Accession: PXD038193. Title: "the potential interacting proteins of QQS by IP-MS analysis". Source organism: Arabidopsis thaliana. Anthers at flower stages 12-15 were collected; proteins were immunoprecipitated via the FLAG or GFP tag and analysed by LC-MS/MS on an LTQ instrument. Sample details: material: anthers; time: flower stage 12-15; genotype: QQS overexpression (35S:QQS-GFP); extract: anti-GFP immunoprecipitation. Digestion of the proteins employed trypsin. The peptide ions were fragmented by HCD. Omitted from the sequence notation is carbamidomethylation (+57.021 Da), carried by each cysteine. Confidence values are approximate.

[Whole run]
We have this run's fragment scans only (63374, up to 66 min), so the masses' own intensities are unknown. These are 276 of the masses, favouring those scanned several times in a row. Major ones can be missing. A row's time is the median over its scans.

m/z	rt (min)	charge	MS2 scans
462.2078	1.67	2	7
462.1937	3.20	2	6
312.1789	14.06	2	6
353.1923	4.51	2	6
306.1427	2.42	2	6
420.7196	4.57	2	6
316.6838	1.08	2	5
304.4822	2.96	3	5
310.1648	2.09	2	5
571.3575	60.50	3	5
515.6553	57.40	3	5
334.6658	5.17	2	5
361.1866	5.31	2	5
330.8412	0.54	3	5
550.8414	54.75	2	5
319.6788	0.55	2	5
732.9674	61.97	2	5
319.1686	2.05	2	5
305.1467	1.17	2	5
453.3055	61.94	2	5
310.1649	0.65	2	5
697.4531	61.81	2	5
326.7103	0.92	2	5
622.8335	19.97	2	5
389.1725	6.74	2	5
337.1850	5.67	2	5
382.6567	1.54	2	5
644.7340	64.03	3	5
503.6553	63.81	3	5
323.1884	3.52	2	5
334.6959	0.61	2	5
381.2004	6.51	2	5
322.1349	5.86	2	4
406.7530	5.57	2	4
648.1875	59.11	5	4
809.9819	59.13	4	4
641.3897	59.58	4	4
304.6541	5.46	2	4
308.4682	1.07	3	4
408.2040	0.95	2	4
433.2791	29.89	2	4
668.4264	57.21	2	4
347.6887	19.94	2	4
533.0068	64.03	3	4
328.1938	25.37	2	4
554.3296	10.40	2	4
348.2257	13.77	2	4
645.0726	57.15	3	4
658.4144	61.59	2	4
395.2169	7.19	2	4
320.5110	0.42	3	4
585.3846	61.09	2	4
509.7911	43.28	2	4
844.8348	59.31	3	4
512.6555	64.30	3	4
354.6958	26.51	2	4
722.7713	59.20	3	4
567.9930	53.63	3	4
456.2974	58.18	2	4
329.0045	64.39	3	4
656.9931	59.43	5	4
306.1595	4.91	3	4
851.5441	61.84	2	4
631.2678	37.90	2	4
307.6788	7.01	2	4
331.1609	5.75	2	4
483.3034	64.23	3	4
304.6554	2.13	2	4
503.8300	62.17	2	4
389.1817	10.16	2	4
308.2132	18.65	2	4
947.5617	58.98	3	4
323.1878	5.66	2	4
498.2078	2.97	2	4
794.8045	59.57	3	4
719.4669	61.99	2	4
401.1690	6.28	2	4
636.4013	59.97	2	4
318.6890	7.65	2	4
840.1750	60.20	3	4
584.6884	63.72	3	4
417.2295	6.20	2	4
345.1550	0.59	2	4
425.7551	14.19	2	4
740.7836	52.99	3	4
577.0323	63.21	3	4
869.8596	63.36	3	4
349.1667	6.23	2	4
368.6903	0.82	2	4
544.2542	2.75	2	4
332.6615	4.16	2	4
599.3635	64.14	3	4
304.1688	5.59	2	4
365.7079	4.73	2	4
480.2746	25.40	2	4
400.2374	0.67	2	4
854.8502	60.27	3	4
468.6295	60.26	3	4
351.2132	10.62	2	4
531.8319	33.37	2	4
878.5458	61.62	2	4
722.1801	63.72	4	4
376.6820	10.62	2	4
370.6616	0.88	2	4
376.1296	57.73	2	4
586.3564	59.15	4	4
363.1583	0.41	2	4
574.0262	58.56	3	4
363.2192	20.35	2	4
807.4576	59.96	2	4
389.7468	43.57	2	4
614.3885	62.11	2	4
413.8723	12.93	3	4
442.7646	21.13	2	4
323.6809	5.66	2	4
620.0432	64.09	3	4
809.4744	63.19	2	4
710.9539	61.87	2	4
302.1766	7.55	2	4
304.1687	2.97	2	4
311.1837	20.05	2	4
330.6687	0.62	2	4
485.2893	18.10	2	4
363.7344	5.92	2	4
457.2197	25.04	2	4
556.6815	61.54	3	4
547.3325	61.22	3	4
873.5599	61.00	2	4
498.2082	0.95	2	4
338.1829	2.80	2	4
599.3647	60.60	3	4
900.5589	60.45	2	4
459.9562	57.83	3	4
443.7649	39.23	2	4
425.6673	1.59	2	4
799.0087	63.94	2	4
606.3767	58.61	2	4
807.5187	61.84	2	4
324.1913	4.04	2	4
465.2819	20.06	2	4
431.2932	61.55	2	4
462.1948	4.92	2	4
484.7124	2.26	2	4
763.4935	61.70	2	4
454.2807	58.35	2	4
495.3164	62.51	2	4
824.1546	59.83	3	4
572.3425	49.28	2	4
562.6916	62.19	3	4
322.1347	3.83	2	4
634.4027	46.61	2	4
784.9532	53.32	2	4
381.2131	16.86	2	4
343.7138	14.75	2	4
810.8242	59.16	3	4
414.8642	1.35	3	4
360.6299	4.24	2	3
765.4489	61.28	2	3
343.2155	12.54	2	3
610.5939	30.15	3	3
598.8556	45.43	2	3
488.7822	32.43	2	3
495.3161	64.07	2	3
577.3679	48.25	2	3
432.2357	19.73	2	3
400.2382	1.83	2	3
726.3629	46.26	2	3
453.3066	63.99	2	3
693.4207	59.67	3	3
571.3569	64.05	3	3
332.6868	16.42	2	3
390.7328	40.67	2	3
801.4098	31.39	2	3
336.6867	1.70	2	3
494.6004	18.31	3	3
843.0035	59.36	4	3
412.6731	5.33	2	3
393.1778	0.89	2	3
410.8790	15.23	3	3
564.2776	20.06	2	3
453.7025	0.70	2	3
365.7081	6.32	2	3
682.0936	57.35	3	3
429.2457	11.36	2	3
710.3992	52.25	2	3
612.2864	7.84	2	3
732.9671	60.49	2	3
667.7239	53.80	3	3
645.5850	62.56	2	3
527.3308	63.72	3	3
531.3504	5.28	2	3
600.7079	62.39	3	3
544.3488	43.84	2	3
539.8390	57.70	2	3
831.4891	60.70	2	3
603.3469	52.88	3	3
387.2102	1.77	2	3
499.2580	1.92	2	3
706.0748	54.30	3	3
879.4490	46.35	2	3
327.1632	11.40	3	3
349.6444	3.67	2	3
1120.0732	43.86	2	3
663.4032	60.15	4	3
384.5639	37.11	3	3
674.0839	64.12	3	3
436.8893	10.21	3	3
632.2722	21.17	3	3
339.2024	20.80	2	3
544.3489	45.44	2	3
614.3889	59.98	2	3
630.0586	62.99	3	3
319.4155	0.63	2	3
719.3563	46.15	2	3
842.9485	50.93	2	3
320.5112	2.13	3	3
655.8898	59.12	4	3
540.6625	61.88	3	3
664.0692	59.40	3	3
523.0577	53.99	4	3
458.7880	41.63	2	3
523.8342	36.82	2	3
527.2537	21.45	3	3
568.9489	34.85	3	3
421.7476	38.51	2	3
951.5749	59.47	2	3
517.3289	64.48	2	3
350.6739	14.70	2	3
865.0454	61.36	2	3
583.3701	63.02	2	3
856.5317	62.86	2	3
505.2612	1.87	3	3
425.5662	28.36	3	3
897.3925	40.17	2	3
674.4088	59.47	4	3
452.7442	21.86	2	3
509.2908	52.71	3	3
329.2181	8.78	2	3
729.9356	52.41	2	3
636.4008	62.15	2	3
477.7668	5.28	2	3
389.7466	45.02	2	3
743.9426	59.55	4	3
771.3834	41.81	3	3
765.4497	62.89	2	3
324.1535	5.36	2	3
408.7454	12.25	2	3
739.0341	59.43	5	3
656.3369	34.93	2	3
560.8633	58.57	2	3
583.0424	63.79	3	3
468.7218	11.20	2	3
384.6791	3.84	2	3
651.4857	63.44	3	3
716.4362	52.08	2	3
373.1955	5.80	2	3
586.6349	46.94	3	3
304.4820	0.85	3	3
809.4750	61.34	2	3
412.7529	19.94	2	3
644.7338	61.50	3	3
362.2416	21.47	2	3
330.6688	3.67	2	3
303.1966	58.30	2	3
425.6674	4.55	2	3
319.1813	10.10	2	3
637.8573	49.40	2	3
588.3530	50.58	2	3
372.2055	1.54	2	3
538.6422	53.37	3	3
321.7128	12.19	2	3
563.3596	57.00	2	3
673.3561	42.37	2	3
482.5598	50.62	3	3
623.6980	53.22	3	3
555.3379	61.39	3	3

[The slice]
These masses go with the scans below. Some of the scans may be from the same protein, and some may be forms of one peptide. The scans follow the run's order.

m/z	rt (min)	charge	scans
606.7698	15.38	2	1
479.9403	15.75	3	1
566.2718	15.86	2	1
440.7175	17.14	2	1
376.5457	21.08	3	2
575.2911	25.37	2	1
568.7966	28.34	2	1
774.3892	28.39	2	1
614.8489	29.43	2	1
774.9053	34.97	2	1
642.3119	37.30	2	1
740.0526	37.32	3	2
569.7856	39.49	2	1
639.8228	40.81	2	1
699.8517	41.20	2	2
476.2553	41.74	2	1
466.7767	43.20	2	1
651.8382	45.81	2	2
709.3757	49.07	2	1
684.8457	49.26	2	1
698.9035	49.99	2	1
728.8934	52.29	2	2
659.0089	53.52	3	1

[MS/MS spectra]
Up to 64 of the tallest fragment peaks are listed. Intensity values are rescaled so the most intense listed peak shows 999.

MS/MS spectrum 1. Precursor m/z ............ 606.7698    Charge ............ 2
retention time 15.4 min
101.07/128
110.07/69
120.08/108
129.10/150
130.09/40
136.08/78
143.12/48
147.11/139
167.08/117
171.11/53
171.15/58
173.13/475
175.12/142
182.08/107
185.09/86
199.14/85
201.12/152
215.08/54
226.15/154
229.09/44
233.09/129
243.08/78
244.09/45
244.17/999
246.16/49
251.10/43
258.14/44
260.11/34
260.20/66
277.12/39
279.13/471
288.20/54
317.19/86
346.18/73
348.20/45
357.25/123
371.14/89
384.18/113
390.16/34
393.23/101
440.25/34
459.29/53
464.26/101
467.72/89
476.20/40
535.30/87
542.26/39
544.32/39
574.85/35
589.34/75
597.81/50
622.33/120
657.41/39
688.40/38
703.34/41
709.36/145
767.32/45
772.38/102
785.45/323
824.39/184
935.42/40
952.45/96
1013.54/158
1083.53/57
What each peak is: Q immonium = 101.07 | F immonium = 120.08 | y1+ = 175.12 | a2+ = 233.09 | b2-H2O+ = 243.08 | y2+ = 246.16 | y3+ = 317.19 | y7-H2O++ = 346.18 | b3-H2O+ = 371.14 | y4+ = 464.26 | y9-H2O++ = 467.72 | y5+ = 535.30 | y6+ = 622.33 | y7+ = 709.36 | y8+ = 824.39 | y9-NH3+ = 935.42 | y9+ = 952.45
Likeliest peptide: EMQDSSAFAAR [99%]
Apparently also in the isolation window: SLGGNPTQAQLK (2+, m/z 607.33): y1+ = 147.11 | b2+ = 201.12 | b3+ = 258.14 | y2+ = 260.20 | y4+ = 459.29 | y6+ = 688.40 | y7+ = 785.45 | y10+ = 1013.54

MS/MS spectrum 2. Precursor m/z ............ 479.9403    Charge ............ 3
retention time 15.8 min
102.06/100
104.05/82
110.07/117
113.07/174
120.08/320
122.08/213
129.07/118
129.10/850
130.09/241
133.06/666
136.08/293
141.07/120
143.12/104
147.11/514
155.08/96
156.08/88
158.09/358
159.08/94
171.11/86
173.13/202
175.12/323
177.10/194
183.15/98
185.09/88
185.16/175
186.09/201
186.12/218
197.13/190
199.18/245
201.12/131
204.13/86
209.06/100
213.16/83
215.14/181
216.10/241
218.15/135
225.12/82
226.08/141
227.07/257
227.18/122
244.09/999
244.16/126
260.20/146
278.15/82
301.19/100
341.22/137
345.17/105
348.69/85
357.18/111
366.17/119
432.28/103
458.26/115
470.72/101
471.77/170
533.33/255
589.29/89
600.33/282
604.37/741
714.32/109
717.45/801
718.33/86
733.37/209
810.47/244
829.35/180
What each peak is: E immonium = 102.06 | y1-H2O+ = 129.10 | y1-NH3+ = 130.09 | y1+ = 147.11 | a2+ = 158.09 | b2+ = 186.09 | y2-NH3+ = 201.12 | y2+ = 218.15 | b3-NH3+ = 226.08 | y6+ = 600.33 | y8+ = 810.47
Likeliest peptide: NAGTVGKPLPGVEAK [90%]

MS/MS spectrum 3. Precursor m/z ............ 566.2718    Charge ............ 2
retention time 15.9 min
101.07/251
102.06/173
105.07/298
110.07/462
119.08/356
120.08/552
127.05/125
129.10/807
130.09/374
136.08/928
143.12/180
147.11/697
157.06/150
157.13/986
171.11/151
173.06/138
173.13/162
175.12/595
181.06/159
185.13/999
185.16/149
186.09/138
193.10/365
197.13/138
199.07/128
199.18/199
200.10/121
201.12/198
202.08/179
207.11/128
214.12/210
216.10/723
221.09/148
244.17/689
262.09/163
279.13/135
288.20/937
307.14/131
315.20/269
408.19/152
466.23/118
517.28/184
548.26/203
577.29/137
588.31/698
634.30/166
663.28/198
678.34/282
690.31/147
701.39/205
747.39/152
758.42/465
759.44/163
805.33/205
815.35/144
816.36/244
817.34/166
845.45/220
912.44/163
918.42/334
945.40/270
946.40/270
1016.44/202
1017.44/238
What each peak is: b2+ = 173.06 | y1+ = 175.12 | y2+ = 288.20 | y4+ = 517.28 | y5+ = 588.31 | y6+ = 701.39 | y7+ = 758.42 | y8+ = 845.45
Likeliest peptide: GDNSGLANDIR [99%]

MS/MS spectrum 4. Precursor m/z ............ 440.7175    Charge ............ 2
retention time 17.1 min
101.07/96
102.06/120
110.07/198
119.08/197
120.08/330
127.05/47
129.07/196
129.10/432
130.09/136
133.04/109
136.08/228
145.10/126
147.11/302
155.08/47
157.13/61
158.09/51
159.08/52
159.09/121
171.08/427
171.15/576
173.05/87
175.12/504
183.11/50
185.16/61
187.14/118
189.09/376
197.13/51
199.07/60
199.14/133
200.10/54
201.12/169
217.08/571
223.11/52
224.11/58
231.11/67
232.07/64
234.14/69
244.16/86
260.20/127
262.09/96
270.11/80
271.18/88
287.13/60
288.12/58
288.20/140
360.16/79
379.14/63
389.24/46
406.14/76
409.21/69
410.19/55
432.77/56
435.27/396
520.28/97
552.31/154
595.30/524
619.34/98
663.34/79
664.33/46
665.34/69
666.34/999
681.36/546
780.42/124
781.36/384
What each peak is: E immonium = 102.06 | y1-H2O+ = 129.10 | y1-NH3+ = 130.09 | C(cam) immonium = 133.04 | y1+ = 147.11 | y2+ = 260.20 | b2+ = 262.09 | y3+ = 389.24 | y4+ = 520.28 | y5+ = 619.34
Likeliest peptide: TCVMEIK [90%]

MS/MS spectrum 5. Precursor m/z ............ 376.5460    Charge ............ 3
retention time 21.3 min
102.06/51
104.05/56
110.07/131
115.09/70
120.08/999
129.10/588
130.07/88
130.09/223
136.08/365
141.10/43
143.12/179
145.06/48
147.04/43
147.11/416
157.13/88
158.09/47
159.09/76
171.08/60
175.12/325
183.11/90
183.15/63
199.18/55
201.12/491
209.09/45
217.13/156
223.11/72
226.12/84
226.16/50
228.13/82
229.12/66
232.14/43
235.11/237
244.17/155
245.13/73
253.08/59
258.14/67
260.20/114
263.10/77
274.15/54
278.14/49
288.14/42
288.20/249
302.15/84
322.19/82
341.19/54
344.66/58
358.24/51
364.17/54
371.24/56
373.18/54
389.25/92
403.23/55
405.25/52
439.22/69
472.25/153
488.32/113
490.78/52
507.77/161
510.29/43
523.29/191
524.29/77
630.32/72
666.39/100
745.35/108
What each peak is: H immonium = 110.07 | F immonium = 120.08 | y1-H2O+ = 129.10 | y1-NH3+ = 130.09 | y1+ = 147.11 | y2+ = 260.20 | y7++ = 405.25 | y9++ = 490.78
Likeliest peptide: FGNHDVVVLK [90%]

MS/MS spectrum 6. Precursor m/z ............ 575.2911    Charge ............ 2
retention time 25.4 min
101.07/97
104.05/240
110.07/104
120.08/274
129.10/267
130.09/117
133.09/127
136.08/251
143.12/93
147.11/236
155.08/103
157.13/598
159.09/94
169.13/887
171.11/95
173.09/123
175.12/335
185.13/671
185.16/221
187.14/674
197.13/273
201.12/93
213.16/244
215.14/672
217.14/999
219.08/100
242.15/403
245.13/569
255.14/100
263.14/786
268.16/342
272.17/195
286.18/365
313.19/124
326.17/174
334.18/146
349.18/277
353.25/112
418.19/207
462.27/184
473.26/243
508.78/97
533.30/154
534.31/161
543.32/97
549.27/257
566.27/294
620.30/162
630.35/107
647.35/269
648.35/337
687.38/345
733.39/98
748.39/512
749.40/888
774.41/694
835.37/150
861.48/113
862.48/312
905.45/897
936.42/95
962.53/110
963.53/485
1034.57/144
What each peak is: M immonium = 104.05 | y1+ = 175.12 | a2+ = 217.14 | b2+ = 245.13 | y2-NH3+ = 255.14 | y2+ = 272.17 | y5+ = 543.32 | y6+ = 630.35 | y7+ = 687.38 | y8+ = 774.41 | y9+ = 905.45
Likeliest peptide: LMMSGSSALPR [99%]

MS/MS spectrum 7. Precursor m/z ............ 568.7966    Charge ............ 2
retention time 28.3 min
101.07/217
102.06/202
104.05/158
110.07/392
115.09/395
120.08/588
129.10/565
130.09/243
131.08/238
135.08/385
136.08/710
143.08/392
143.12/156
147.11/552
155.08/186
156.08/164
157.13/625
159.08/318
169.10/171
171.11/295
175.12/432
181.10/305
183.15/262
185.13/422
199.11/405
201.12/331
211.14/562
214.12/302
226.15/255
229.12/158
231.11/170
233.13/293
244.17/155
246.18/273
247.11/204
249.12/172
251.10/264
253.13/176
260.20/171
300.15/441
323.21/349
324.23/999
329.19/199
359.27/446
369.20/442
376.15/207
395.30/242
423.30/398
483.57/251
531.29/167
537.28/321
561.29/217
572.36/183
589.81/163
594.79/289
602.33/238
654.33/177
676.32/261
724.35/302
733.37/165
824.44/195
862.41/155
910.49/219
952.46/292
What each peak is: E immonium = 102.06 | y1-H2O+ = 129.10 | y1-NH3+ = 130.09 | Y immonium = 136.08 | y1+ = 147.11 | a2+ = 157.13 | b2+ = 185.13 | y2+ = 260.20 | b3+ = 300.15 | y5+ = 561.29 | y6+ = 724.35 | y8+ = 952.46
Likeliest peptide: LADLYGDEIK [99%]

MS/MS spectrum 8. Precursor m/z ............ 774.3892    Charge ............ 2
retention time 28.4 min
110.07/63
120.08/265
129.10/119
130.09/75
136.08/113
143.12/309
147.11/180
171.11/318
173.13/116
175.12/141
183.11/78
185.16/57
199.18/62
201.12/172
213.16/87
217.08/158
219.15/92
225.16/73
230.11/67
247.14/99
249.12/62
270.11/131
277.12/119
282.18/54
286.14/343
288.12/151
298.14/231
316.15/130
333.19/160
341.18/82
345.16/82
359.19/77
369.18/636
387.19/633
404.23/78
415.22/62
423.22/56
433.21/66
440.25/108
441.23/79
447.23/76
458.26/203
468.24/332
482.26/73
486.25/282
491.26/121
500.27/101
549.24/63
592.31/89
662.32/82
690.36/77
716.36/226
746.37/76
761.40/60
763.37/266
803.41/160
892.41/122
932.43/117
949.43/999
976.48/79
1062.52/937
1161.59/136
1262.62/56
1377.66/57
What each peak is: y1-H2O+ = 129.10 | y1-NH3+ = 130.09 | a2+ = 143.12 | y1+ = 147.11 | b2+ = 171.11 | internal TV-CO = 173.13 | internal TV-H2O = 183.11 | internal VI-CO = 185.16 | internal TV = 201.12 | internal VI = 213.16 | internal DT = 217.08 | internal ADT-H2O = 270.11 | b3+ = 286.14 | internal ADT = 288.12 | internal DTV-H2O = 298.14 | internal DTV = 316.15 | y2+ = 333.19 | internal SAW = 345.16 | a4+ = 359.19 | b4-H2O+ = 369.18 | b4+ = 387.19 | y3+ = 404.23 | a5+ = 458.26 | b5-H2O+ = 468.24 | b5+ = 486.25 | y4+ = 491.26 | y5+ = 592.31 | y7+ = 763.37 | y8+ = 892.41 | y9+ = 949.43 | y10+ = 1062.52 | y11+ = 1161.59 | y13+ = 1377.66
Likeliest peptide: VADTVIGEGNTSAWK [99%]

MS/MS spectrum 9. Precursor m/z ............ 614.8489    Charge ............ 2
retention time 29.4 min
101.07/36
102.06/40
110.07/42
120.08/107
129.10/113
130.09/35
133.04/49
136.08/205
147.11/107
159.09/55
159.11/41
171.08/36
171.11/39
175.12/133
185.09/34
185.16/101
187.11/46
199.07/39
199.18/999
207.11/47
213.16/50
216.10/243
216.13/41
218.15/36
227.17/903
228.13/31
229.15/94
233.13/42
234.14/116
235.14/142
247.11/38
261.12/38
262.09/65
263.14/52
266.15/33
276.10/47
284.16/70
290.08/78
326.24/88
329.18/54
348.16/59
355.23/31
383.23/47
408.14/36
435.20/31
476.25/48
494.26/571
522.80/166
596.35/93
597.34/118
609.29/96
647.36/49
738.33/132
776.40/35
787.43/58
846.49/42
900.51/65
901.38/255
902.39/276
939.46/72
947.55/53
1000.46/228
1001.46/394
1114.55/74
What each peak is: E immonium = 102.06 | y1-H2O+ = 129.10 | y1-NH3+ = 130.09 | y1+ = 147.11 | b2-NH3+ = 199.07 | b2+ = 216.10 | y2+ = 218.15 | b3+ = 329.18 | y7+ = 787.43 | y8+ = 900.51
Likeliest peptide: TNIINNVEIAK [90%]

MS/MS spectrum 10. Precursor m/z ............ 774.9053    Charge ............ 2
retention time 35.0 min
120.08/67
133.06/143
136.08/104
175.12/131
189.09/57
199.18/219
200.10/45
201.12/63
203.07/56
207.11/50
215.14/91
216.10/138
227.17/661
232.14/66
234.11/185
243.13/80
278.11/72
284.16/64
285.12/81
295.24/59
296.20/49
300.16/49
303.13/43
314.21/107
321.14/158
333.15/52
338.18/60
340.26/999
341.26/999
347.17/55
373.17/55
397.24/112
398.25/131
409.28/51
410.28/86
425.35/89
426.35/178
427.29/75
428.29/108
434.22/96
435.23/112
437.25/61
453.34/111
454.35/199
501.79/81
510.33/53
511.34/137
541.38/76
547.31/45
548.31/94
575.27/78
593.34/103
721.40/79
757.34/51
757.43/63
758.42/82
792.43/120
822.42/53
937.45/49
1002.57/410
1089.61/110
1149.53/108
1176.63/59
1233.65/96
What each peak is: Y immonium = 136.08 | y1+ = 175.12 | b2+ = 203.07 | y2+ = 338.18 | b4+ = 373.17 | y3+ = 437.25 | y9++ = 501.79 | y5+ = 593.34 | y6+ = 721.40 | y7+ = 792.43 | y9+ = 1002.57 | y10+ = 1089.61 | y11+ = 1176.63 | y12+ = 1233.65
Likeliest peptide: SDLGSSPLAQGVVYR [99%]

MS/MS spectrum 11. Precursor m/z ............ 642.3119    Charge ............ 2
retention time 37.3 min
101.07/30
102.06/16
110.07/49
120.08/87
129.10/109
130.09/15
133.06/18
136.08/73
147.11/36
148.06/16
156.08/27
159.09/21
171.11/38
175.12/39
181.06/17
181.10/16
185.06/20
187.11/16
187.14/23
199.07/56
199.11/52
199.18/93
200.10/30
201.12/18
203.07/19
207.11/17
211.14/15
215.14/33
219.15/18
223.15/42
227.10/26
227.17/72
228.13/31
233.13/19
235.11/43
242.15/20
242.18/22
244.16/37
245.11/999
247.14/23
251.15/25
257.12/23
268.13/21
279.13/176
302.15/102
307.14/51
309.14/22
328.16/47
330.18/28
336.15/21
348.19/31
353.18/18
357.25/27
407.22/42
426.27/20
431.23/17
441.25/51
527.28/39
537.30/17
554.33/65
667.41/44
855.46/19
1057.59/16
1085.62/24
What each peak is: F immonium = 120.08 | Y immonium = 136.08 | a2+ = 203.07 | y2+ = 279.13 | y3+ = 407.22 | y9++ = 527.28 | y7+ = 855.46
Likeliest peptide: DDPTSFTLKPY [60%]

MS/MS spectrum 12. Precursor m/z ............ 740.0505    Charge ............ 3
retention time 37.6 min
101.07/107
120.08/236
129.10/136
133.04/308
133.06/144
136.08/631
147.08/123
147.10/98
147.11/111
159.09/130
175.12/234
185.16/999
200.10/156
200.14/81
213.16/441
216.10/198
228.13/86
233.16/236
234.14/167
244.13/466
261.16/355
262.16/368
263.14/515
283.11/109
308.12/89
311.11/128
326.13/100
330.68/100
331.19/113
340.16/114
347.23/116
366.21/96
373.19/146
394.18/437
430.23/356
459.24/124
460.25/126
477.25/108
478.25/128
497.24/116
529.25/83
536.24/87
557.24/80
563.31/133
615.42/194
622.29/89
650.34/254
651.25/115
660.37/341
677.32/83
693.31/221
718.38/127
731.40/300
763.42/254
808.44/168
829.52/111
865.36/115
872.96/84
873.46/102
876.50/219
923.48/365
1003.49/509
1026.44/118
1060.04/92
What each peak is: y1-H2O+ = 129.10 | C(cam) immonium = 133.04 | y1+ = 147.11 | a2+ = 185.16 | b2+ = 213.16 | internal GTG = 216.10 | y2+ = 234.14 | y3+ = 347.23 | b3+ = 373.19 | y4-NH3+ = 459.24 | y5+ = 563.31 | b12++ = 622.29 | y6+ = 650.34 | y7+ = 763.42 | y16++ = 808.44 | y17++ = 872.96 | y17++ M+1 = 873.46 | y8+ = 876.50 | y18++ = 923.48 | y19++ = 1003.49 | y20++ = 1060.04
Likeliest peptide: VLCTEGRPDGTGVLLSSELSK [99%]

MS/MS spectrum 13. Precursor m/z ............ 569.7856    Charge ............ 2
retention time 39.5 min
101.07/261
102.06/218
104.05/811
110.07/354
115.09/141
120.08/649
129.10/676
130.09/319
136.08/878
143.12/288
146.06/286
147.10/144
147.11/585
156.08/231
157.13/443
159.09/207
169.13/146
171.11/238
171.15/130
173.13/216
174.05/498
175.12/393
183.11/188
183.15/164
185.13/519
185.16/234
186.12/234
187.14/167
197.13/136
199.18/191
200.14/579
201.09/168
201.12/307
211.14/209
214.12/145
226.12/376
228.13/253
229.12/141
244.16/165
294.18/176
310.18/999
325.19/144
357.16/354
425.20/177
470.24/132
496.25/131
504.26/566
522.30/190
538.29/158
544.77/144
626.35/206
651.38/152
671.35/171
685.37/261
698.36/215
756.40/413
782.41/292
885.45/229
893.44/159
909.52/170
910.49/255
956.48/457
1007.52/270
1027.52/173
What each peak is: Q immonium = 101.07 | M immonium = 104.05 | y1-H2O+ = 129.10 | y1-NH3+ = 130.09 | Y immonium = 136.08 | y1+ = 147.11 | y2+ = 310.18 | b3+ = 357.16 | y3+ = 425.20 | internal PQML = 470.24 | y8++ = 504.26 | y4+ = 538.29 | internal PQMLLD = 698.36 | y6+ = 782.41 | y7-NH3+ = 893.44 | y8+ = 1007.52
Likeliest peptide: MPQMLLDYK [99%]

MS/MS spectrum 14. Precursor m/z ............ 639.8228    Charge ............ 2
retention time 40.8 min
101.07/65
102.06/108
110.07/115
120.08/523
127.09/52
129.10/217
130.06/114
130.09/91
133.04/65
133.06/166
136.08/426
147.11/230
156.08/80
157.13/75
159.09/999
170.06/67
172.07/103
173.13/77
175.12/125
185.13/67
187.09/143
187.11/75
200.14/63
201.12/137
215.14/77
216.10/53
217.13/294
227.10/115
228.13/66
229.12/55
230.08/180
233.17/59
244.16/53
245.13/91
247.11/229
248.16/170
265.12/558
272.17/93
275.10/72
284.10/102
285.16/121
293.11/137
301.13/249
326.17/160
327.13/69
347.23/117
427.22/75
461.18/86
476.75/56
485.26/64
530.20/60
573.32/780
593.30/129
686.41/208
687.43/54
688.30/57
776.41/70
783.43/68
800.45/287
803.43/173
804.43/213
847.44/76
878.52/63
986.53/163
What each peak is: a1+ = 102.06 | y1-H2O+ = 129.10 | y1-NH3+ = 130.09 | Y immonium = 136.08 | y1+ = 147.11 | W immonium = 159.09 | internal VT-CO = 173.13 | internal NL-CO = 200.14 | internal VT = 201.12 | internal PE = 227.10 | internal NL = 228.13 | internal EV = 229.12 | y2+ = 248.16 | a2+ = 265.12 | b2-H2O+ = 275.10 | b2+ = 293.11 | internal WN = 301.13 | internal PEV = 326.17 | y3+ = 347.23 | internal PEVT = 427.22 | b3-H2O+ = 461.18 | y5+ = 573.32 | y6+ = 686.41 | b5-H2O+ = 688.30 | y7-NH3+ = 783.43 | y7+ = 800.45 | y8+ = 986.53
Likeliest peptide: EYWNLPEVTK [99%]

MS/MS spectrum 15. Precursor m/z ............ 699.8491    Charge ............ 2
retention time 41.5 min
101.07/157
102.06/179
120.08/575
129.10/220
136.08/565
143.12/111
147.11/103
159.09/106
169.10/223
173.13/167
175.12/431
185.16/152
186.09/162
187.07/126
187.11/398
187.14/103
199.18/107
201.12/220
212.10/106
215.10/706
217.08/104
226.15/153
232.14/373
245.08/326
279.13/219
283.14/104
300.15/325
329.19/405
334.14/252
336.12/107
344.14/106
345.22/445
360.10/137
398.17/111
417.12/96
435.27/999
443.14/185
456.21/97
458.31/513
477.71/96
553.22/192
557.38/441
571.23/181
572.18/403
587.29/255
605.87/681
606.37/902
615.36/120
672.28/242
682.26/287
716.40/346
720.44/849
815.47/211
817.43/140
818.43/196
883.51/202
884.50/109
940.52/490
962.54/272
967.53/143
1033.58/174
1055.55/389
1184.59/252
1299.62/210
What each peak is: E immonium = 102.06 | Y immonium = 136.08 | y1+ = 175.12 | a2+ = 187.11 | b2+ = 215.10 | y2+ = 232.14 | internal DGY = 336.12 | b3+ = 344.14 | y3+ = 345.22 | internal DED = 360.10 | internal DEDG = 417.12 | y4+ = 458.31 | y5+ = 557.38 | y6+ = 720.44 | y8+ = 940.52 | y9+ = 1055.55 | y10+ = 1184.59 | y11+ = 1299.62
Likeliest peptide: VDEDGYYVILGR [99%]

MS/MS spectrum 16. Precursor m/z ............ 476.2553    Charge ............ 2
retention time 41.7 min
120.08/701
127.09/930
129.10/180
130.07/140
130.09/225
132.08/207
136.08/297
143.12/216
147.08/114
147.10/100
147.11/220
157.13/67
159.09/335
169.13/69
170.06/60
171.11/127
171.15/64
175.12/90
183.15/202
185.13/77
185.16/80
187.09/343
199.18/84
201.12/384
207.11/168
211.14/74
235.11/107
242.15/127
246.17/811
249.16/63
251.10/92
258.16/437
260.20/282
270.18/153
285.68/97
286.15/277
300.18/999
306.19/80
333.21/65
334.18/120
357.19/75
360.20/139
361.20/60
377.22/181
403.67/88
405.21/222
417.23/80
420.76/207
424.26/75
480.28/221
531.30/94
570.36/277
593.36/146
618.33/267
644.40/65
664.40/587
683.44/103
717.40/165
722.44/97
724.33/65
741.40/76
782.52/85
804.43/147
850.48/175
What each peak is: F immonium = 120.08 | W immonium = 159.09 | y1+ = 175.12 | a2+ = 207.11 | b2+ = 235.11 | b3+ = 334.18 | y2+ = 361.20 | y4+ = 531.30 | y5+ = 618.33 | y6+ = 717.40 | y7+ = 804.43
Likeliest peptide: FSVSGIWR [99%]
Apparently also in the isolation window: VWAIGYIK (2+, m/z 475.28): y1+ = 147.11 | y2+ = 260.20 | b2+ = 286.15 | b3+ = 357.19 | y4+ = 480.28 | y5+ = 593.36 | y6+ = 664.40 | y7+ = 850.48

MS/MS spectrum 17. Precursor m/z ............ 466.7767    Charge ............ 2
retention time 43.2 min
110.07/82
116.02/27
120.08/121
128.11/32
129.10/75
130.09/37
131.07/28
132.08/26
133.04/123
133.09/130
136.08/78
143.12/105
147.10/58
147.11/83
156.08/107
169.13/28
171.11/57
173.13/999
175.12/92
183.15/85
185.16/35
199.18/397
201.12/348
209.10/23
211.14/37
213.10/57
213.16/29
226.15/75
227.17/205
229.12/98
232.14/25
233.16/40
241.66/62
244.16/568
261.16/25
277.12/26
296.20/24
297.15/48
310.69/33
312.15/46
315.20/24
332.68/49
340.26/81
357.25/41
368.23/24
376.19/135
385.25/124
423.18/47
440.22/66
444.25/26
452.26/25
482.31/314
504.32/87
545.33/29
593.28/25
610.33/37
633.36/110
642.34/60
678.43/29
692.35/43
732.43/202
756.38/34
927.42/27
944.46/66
What each peak is: F immonium = 120.08 | y1-H2O+ = 129.10 | y1-NH3+ = 130.09 | y1+ = 147.11 | a2+ = 173.13 | internal LP-CO = 183.15 | internal LV-CO = 185.16 | b2+ = 201.12 | internal LP = 211.14 | internal LV = 213.16 | y2-H2O+ = 226.15 | internal VE = 229.12 | internal FL-CO = 233.16 | y2+ = 244.16 | internal FL = 261.16 | internal EF = 277.12 | y3+ = 357.25 | internal VEF = 376.19 | y4+ = 504.32 | y5+ = 633.36 | y6+ = 732.43
Likeliest peptide: SLVEFLPK [99%]

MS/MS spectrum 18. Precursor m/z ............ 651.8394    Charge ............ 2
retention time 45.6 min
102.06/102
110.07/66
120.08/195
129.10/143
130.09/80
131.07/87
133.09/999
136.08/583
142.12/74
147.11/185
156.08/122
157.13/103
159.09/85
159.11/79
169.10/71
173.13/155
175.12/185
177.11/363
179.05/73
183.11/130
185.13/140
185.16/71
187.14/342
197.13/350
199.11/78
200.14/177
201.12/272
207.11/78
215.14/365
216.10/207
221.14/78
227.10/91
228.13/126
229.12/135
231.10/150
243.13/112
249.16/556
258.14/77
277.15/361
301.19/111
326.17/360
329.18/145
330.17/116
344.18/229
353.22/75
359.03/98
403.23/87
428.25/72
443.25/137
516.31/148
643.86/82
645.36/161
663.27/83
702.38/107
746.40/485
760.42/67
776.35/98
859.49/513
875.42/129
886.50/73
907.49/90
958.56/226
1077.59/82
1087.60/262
What each peak is: E immonium = 102.06 | H immonium = 110.07 | F immonium = 120.08 | y1+ = 156.08 | b3+ = 216.10 | a4+ = 301.19 | b4+ = 329.18 | b5+ = 428.25 | y6+ = 663.27 | y7+ = 776.35 | y8+ = 875.42
Likeliest peptide: TGGLVVLSESFGH [80%]

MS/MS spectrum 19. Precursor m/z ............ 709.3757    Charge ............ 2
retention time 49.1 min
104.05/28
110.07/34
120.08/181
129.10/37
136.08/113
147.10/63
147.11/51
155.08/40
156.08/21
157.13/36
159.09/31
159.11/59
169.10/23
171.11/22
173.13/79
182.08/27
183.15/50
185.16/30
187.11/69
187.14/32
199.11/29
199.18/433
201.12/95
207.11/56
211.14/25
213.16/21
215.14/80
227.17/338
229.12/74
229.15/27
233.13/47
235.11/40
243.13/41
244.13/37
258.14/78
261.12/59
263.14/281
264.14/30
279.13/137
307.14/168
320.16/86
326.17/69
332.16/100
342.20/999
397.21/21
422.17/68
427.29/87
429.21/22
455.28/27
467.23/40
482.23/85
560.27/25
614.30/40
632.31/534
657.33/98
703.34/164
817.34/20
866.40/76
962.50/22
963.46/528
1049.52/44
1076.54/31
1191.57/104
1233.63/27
What each peak is: y1-H2O+ = 129.10 | Y immonium = 136.08 | y1+ = 147.11 | internal AP = 169.10 | internal LP-CO = 183.15 | a2+ = 199.18 | internal LD-CO = 201.12 | internal YA-CO = 207.11 | internal LP = 211.14 | b2+ = 227.17 | internal LD = 229.12 | internal PY-CO = 233.13 | internal YA = 235.11 | internal PY = 261.12 | y2+ = 307.14 | internal DLP = 326.17 | internal PYA = 332.16 | b3+ = 342.20 | internal APLD = 397.21 | y3+ = 422.17 | a4+ = 427.29 | internal PYAP = 429.21 | b4+ = 455.28 | y8++ = 482.23 | y5-H2O+ = 614.30 | y5+ = 632.31 | internal PYAPLD = 657.33 | y6+ = 703.34 | y7+ = 866.40 | y8+ = 963.46 | y9+ = 1076.54 | y10+ = 1191.57
Likeliest peptide: ILDLPYAPLDCK [99%]

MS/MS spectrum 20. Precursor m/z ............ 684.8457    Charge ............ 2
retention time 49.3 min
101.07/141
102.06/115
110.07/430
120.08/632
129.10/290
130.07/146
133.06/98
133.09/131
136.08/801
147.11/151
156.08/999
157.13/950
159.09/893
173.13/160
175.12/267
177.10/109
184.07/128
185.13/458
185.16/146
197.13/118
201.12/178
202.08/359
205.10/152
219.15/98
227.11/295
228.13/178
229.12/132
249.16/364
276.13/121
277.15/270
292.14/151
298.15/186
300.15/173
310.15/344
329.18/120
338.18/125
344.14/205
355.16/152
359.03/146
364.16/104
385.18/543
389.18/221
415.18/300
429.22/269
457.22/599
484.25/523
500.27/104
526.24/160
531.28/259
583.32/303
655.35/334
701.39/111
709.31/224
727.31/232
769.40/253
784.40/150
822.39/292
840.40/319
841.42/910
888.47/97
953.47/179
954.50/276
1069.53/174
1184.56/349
What each peak is: E immonium = 102.06 | F immonium = 120.08 | Y immonium = 136.08 | a2+ = 157.13 | y1+ = 175.12 | b2+ = 185.13 | b3+ = 300.15 | y2+ = 338.18 | internal LDD = 344.14 | b4+ = 415.18 | y5+ = 655.35 | y6+ = 784.40 | y7+ = 841.42 | y8+ = 954.50 | y9+ = 1069.53 | y10+ = 1184.56
Likeliest peptide: ALDDLGEGIFYR [99%]

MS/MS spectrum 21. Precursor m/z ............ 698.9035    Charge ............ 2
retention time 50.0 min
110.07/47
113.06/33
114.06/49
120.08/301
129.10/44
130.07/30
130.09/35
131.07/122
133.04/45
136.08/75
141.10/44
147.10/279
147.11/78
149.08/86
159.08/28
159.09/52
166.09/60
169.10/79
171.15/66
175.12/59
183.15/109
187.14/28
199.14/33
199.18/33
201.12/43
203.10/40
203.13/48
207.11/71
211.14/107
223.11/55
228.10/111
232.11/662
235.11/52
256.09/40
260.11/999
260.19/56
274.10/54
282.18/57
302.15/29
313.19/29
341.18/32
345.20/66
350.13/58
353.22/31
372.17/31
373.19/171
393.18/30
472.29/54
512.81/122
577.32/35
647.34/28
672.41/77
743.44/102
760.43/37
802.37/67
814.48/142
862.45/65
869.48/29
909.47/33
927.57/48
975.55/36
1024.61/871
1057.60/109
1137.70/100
What each peak is: a1+ = 133.04 | internal AS = 159.08 | y1+ = 175.12 | internal IP-CO = 183.15 | internal SI = 201.12 | internal IP = 211.14 | a2+ = 232.11 | b2+ = 260.11 | internal PLA = 282.18 | a3+ = 345.20 | b3+ = 373.19 | y4+ = 472.29 | y10++ = 512.81 | y6+ = 672.41 | y7+ = 743.44 | y8+ = 814.48 | y9+ = 927.57 | y10+ = 1024.61 | y11+ = 1137.70
Likeliest peptide: CVIPLAASISPIR [99%]

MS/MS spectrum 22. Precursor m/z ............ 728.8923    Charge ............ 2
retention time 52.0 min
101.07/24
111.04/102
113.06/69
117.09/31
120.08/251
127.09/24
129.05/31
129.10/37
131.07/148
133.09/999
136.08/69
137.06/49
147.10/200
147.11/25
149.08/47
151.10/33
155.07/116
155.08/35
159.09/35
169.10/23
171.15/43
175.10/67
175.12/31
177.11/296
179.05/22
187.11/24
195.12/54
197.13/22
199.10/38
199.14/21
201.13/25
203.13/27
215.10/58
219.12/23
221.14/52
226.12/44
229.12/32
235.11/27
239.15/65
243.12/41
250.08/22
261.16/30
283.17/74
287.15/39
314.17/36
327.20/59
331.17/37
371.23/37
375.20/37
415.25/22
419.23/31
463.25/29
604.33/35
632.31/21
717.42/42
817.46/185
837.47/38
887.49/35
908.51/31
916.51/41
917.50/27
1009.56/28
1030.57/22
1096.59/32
What each peak is: F immonium = 120.08 | a2+ = 127.09 | b2+ = 155.08 | y1+ = 175.12 | b3+ = 226.12 | y7+ = 817.46 | y8+ = 916.51 | b11+ = 1096.59
Likeliest peptide: GPASDLVPVLFGER [90%]

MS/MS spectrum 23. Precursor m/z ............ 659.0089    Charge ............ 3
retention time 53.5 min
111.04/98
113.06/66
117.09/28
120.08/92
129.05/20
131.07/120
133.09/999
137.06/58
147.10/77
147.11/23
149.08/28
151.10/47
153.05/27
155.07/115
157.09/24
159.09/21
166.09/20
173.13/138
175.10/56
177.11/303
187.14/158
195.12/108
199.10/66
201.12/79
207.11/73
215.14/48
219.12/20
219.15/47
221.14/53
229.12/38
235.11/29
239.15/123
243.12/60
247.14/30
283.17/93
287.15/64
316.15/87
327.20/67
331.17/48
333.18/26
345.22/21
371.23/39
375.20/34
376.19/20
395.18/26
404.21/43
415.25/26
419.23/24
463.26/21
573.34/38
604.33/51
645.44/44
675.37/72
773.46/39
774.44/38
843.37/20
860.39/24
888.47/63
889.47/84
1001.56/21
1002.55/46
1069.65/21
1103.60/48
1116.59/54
What each peak is: F immonium = 120.08 | y1+ = 147.11 | a2+ = 207.11 | b2+ = 235.11 | y3-NH3+ = 316.15 | y3+ = 333.18 | y4+ = 404.21 | y6+ = 604.33 | y7+ = 675.37 | y8+ = 774.44 | b9-NH3+ = 843.37 | b9+ = 860.39 | y9+ = 889.47 | y10+ = 1002.55
Likeliest peptide: SFNSGPQAALLDVASIAADK [99%]

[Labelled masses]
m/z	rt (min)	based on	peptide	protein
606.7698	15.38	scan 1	EMQDSSAFAAR	AAE13
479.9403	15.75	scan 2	NAGTVGKPLPGVEAK	AAE13
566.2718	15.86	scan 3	GDNSGLANDIR	DNA helicase (A0A5S9WWT1)
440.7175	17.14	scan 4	TCVMEIK	APG3
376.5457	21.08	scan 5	FGNHDVVVLK	DNA helicase (A0A5S9WWT1)
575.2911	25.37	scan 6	LMMSGSSALPR	AAE13
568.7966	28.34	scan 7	LADLYGDEIK	DNA helicase (A0A5S9WWT1)
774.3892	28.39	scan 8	VADTVIGEGNTSAWK	SEC23F
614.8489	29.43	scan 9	TNIINNVEIAK	At1g77840
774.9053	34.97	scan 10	SDLGSSPLAQGVVYR	DNA helicase (A0A5S9WWT1)
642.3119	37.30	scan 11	DDPTSFTLKPY (uncertain)	SEC23F, if the peptide is right
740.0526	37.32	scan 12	VLCTEGRPDGTGVLLSSELSK	Translation initiation factor eIF2B subunit alpha (A0A1P8AVS2)
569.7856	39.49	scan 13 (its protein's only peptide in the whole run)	MPQMLLDYK	At4g22000 (O65448) (rests on one peptide)
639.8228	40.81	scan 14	EYWNLPEVTK	AAE13
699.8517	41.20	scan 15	VDEDGYYVILGR	AAE13
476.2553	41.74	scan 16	FSVSGIWR	AAE13
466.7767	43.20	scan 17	SLVEFLPK	AAE13
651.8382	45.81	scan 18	TGGLVVLSESFGH (uncertain)	SEC23F (or a close relative), if the peptide is right
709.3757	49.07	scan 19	ILDLPYAPLDCK	SEC23F
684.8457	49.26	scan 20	ALDDLGEGIFYR	Uncharacterized protein (A0A654FX26)
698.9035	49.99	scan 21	CVIPLAASISPIR	SEC23F
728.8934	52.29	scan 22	GPASDLVPVLFGER	DNA helicase (A0A5S9WWT1)
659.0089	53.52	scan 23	SFNSGPQAALLDVASIAADK	SEC23F

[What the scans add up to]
- Scans 1, 2, 6, 14, 15, 16 and 17: 7 peptides of Malonate--CoA ligase (AAE13, Q8H151). These scans cover residues 302-317, 357-367, 371-381, 417-431, 455-464 and 481-492 of its 608 residues.
- Scans 3, 5, 7, 10 and 22: 5 peptides of DNA helicase (C24_LOCUS7248, A0A5S9WWT1). These scans cover residues 81-90, 94-108, 158-171, 285-295 and 420-429 of its 639 residues.
- Scans 8, 19, 21 and 23: 4 peptides of Protein transport protein SEC23 F (SEC23F, Q8VXX0). These scans cover residues 38-50, 55-66, 442-456 and 637-656 of its 772 residues. Scans 11 and 18 may belong here too.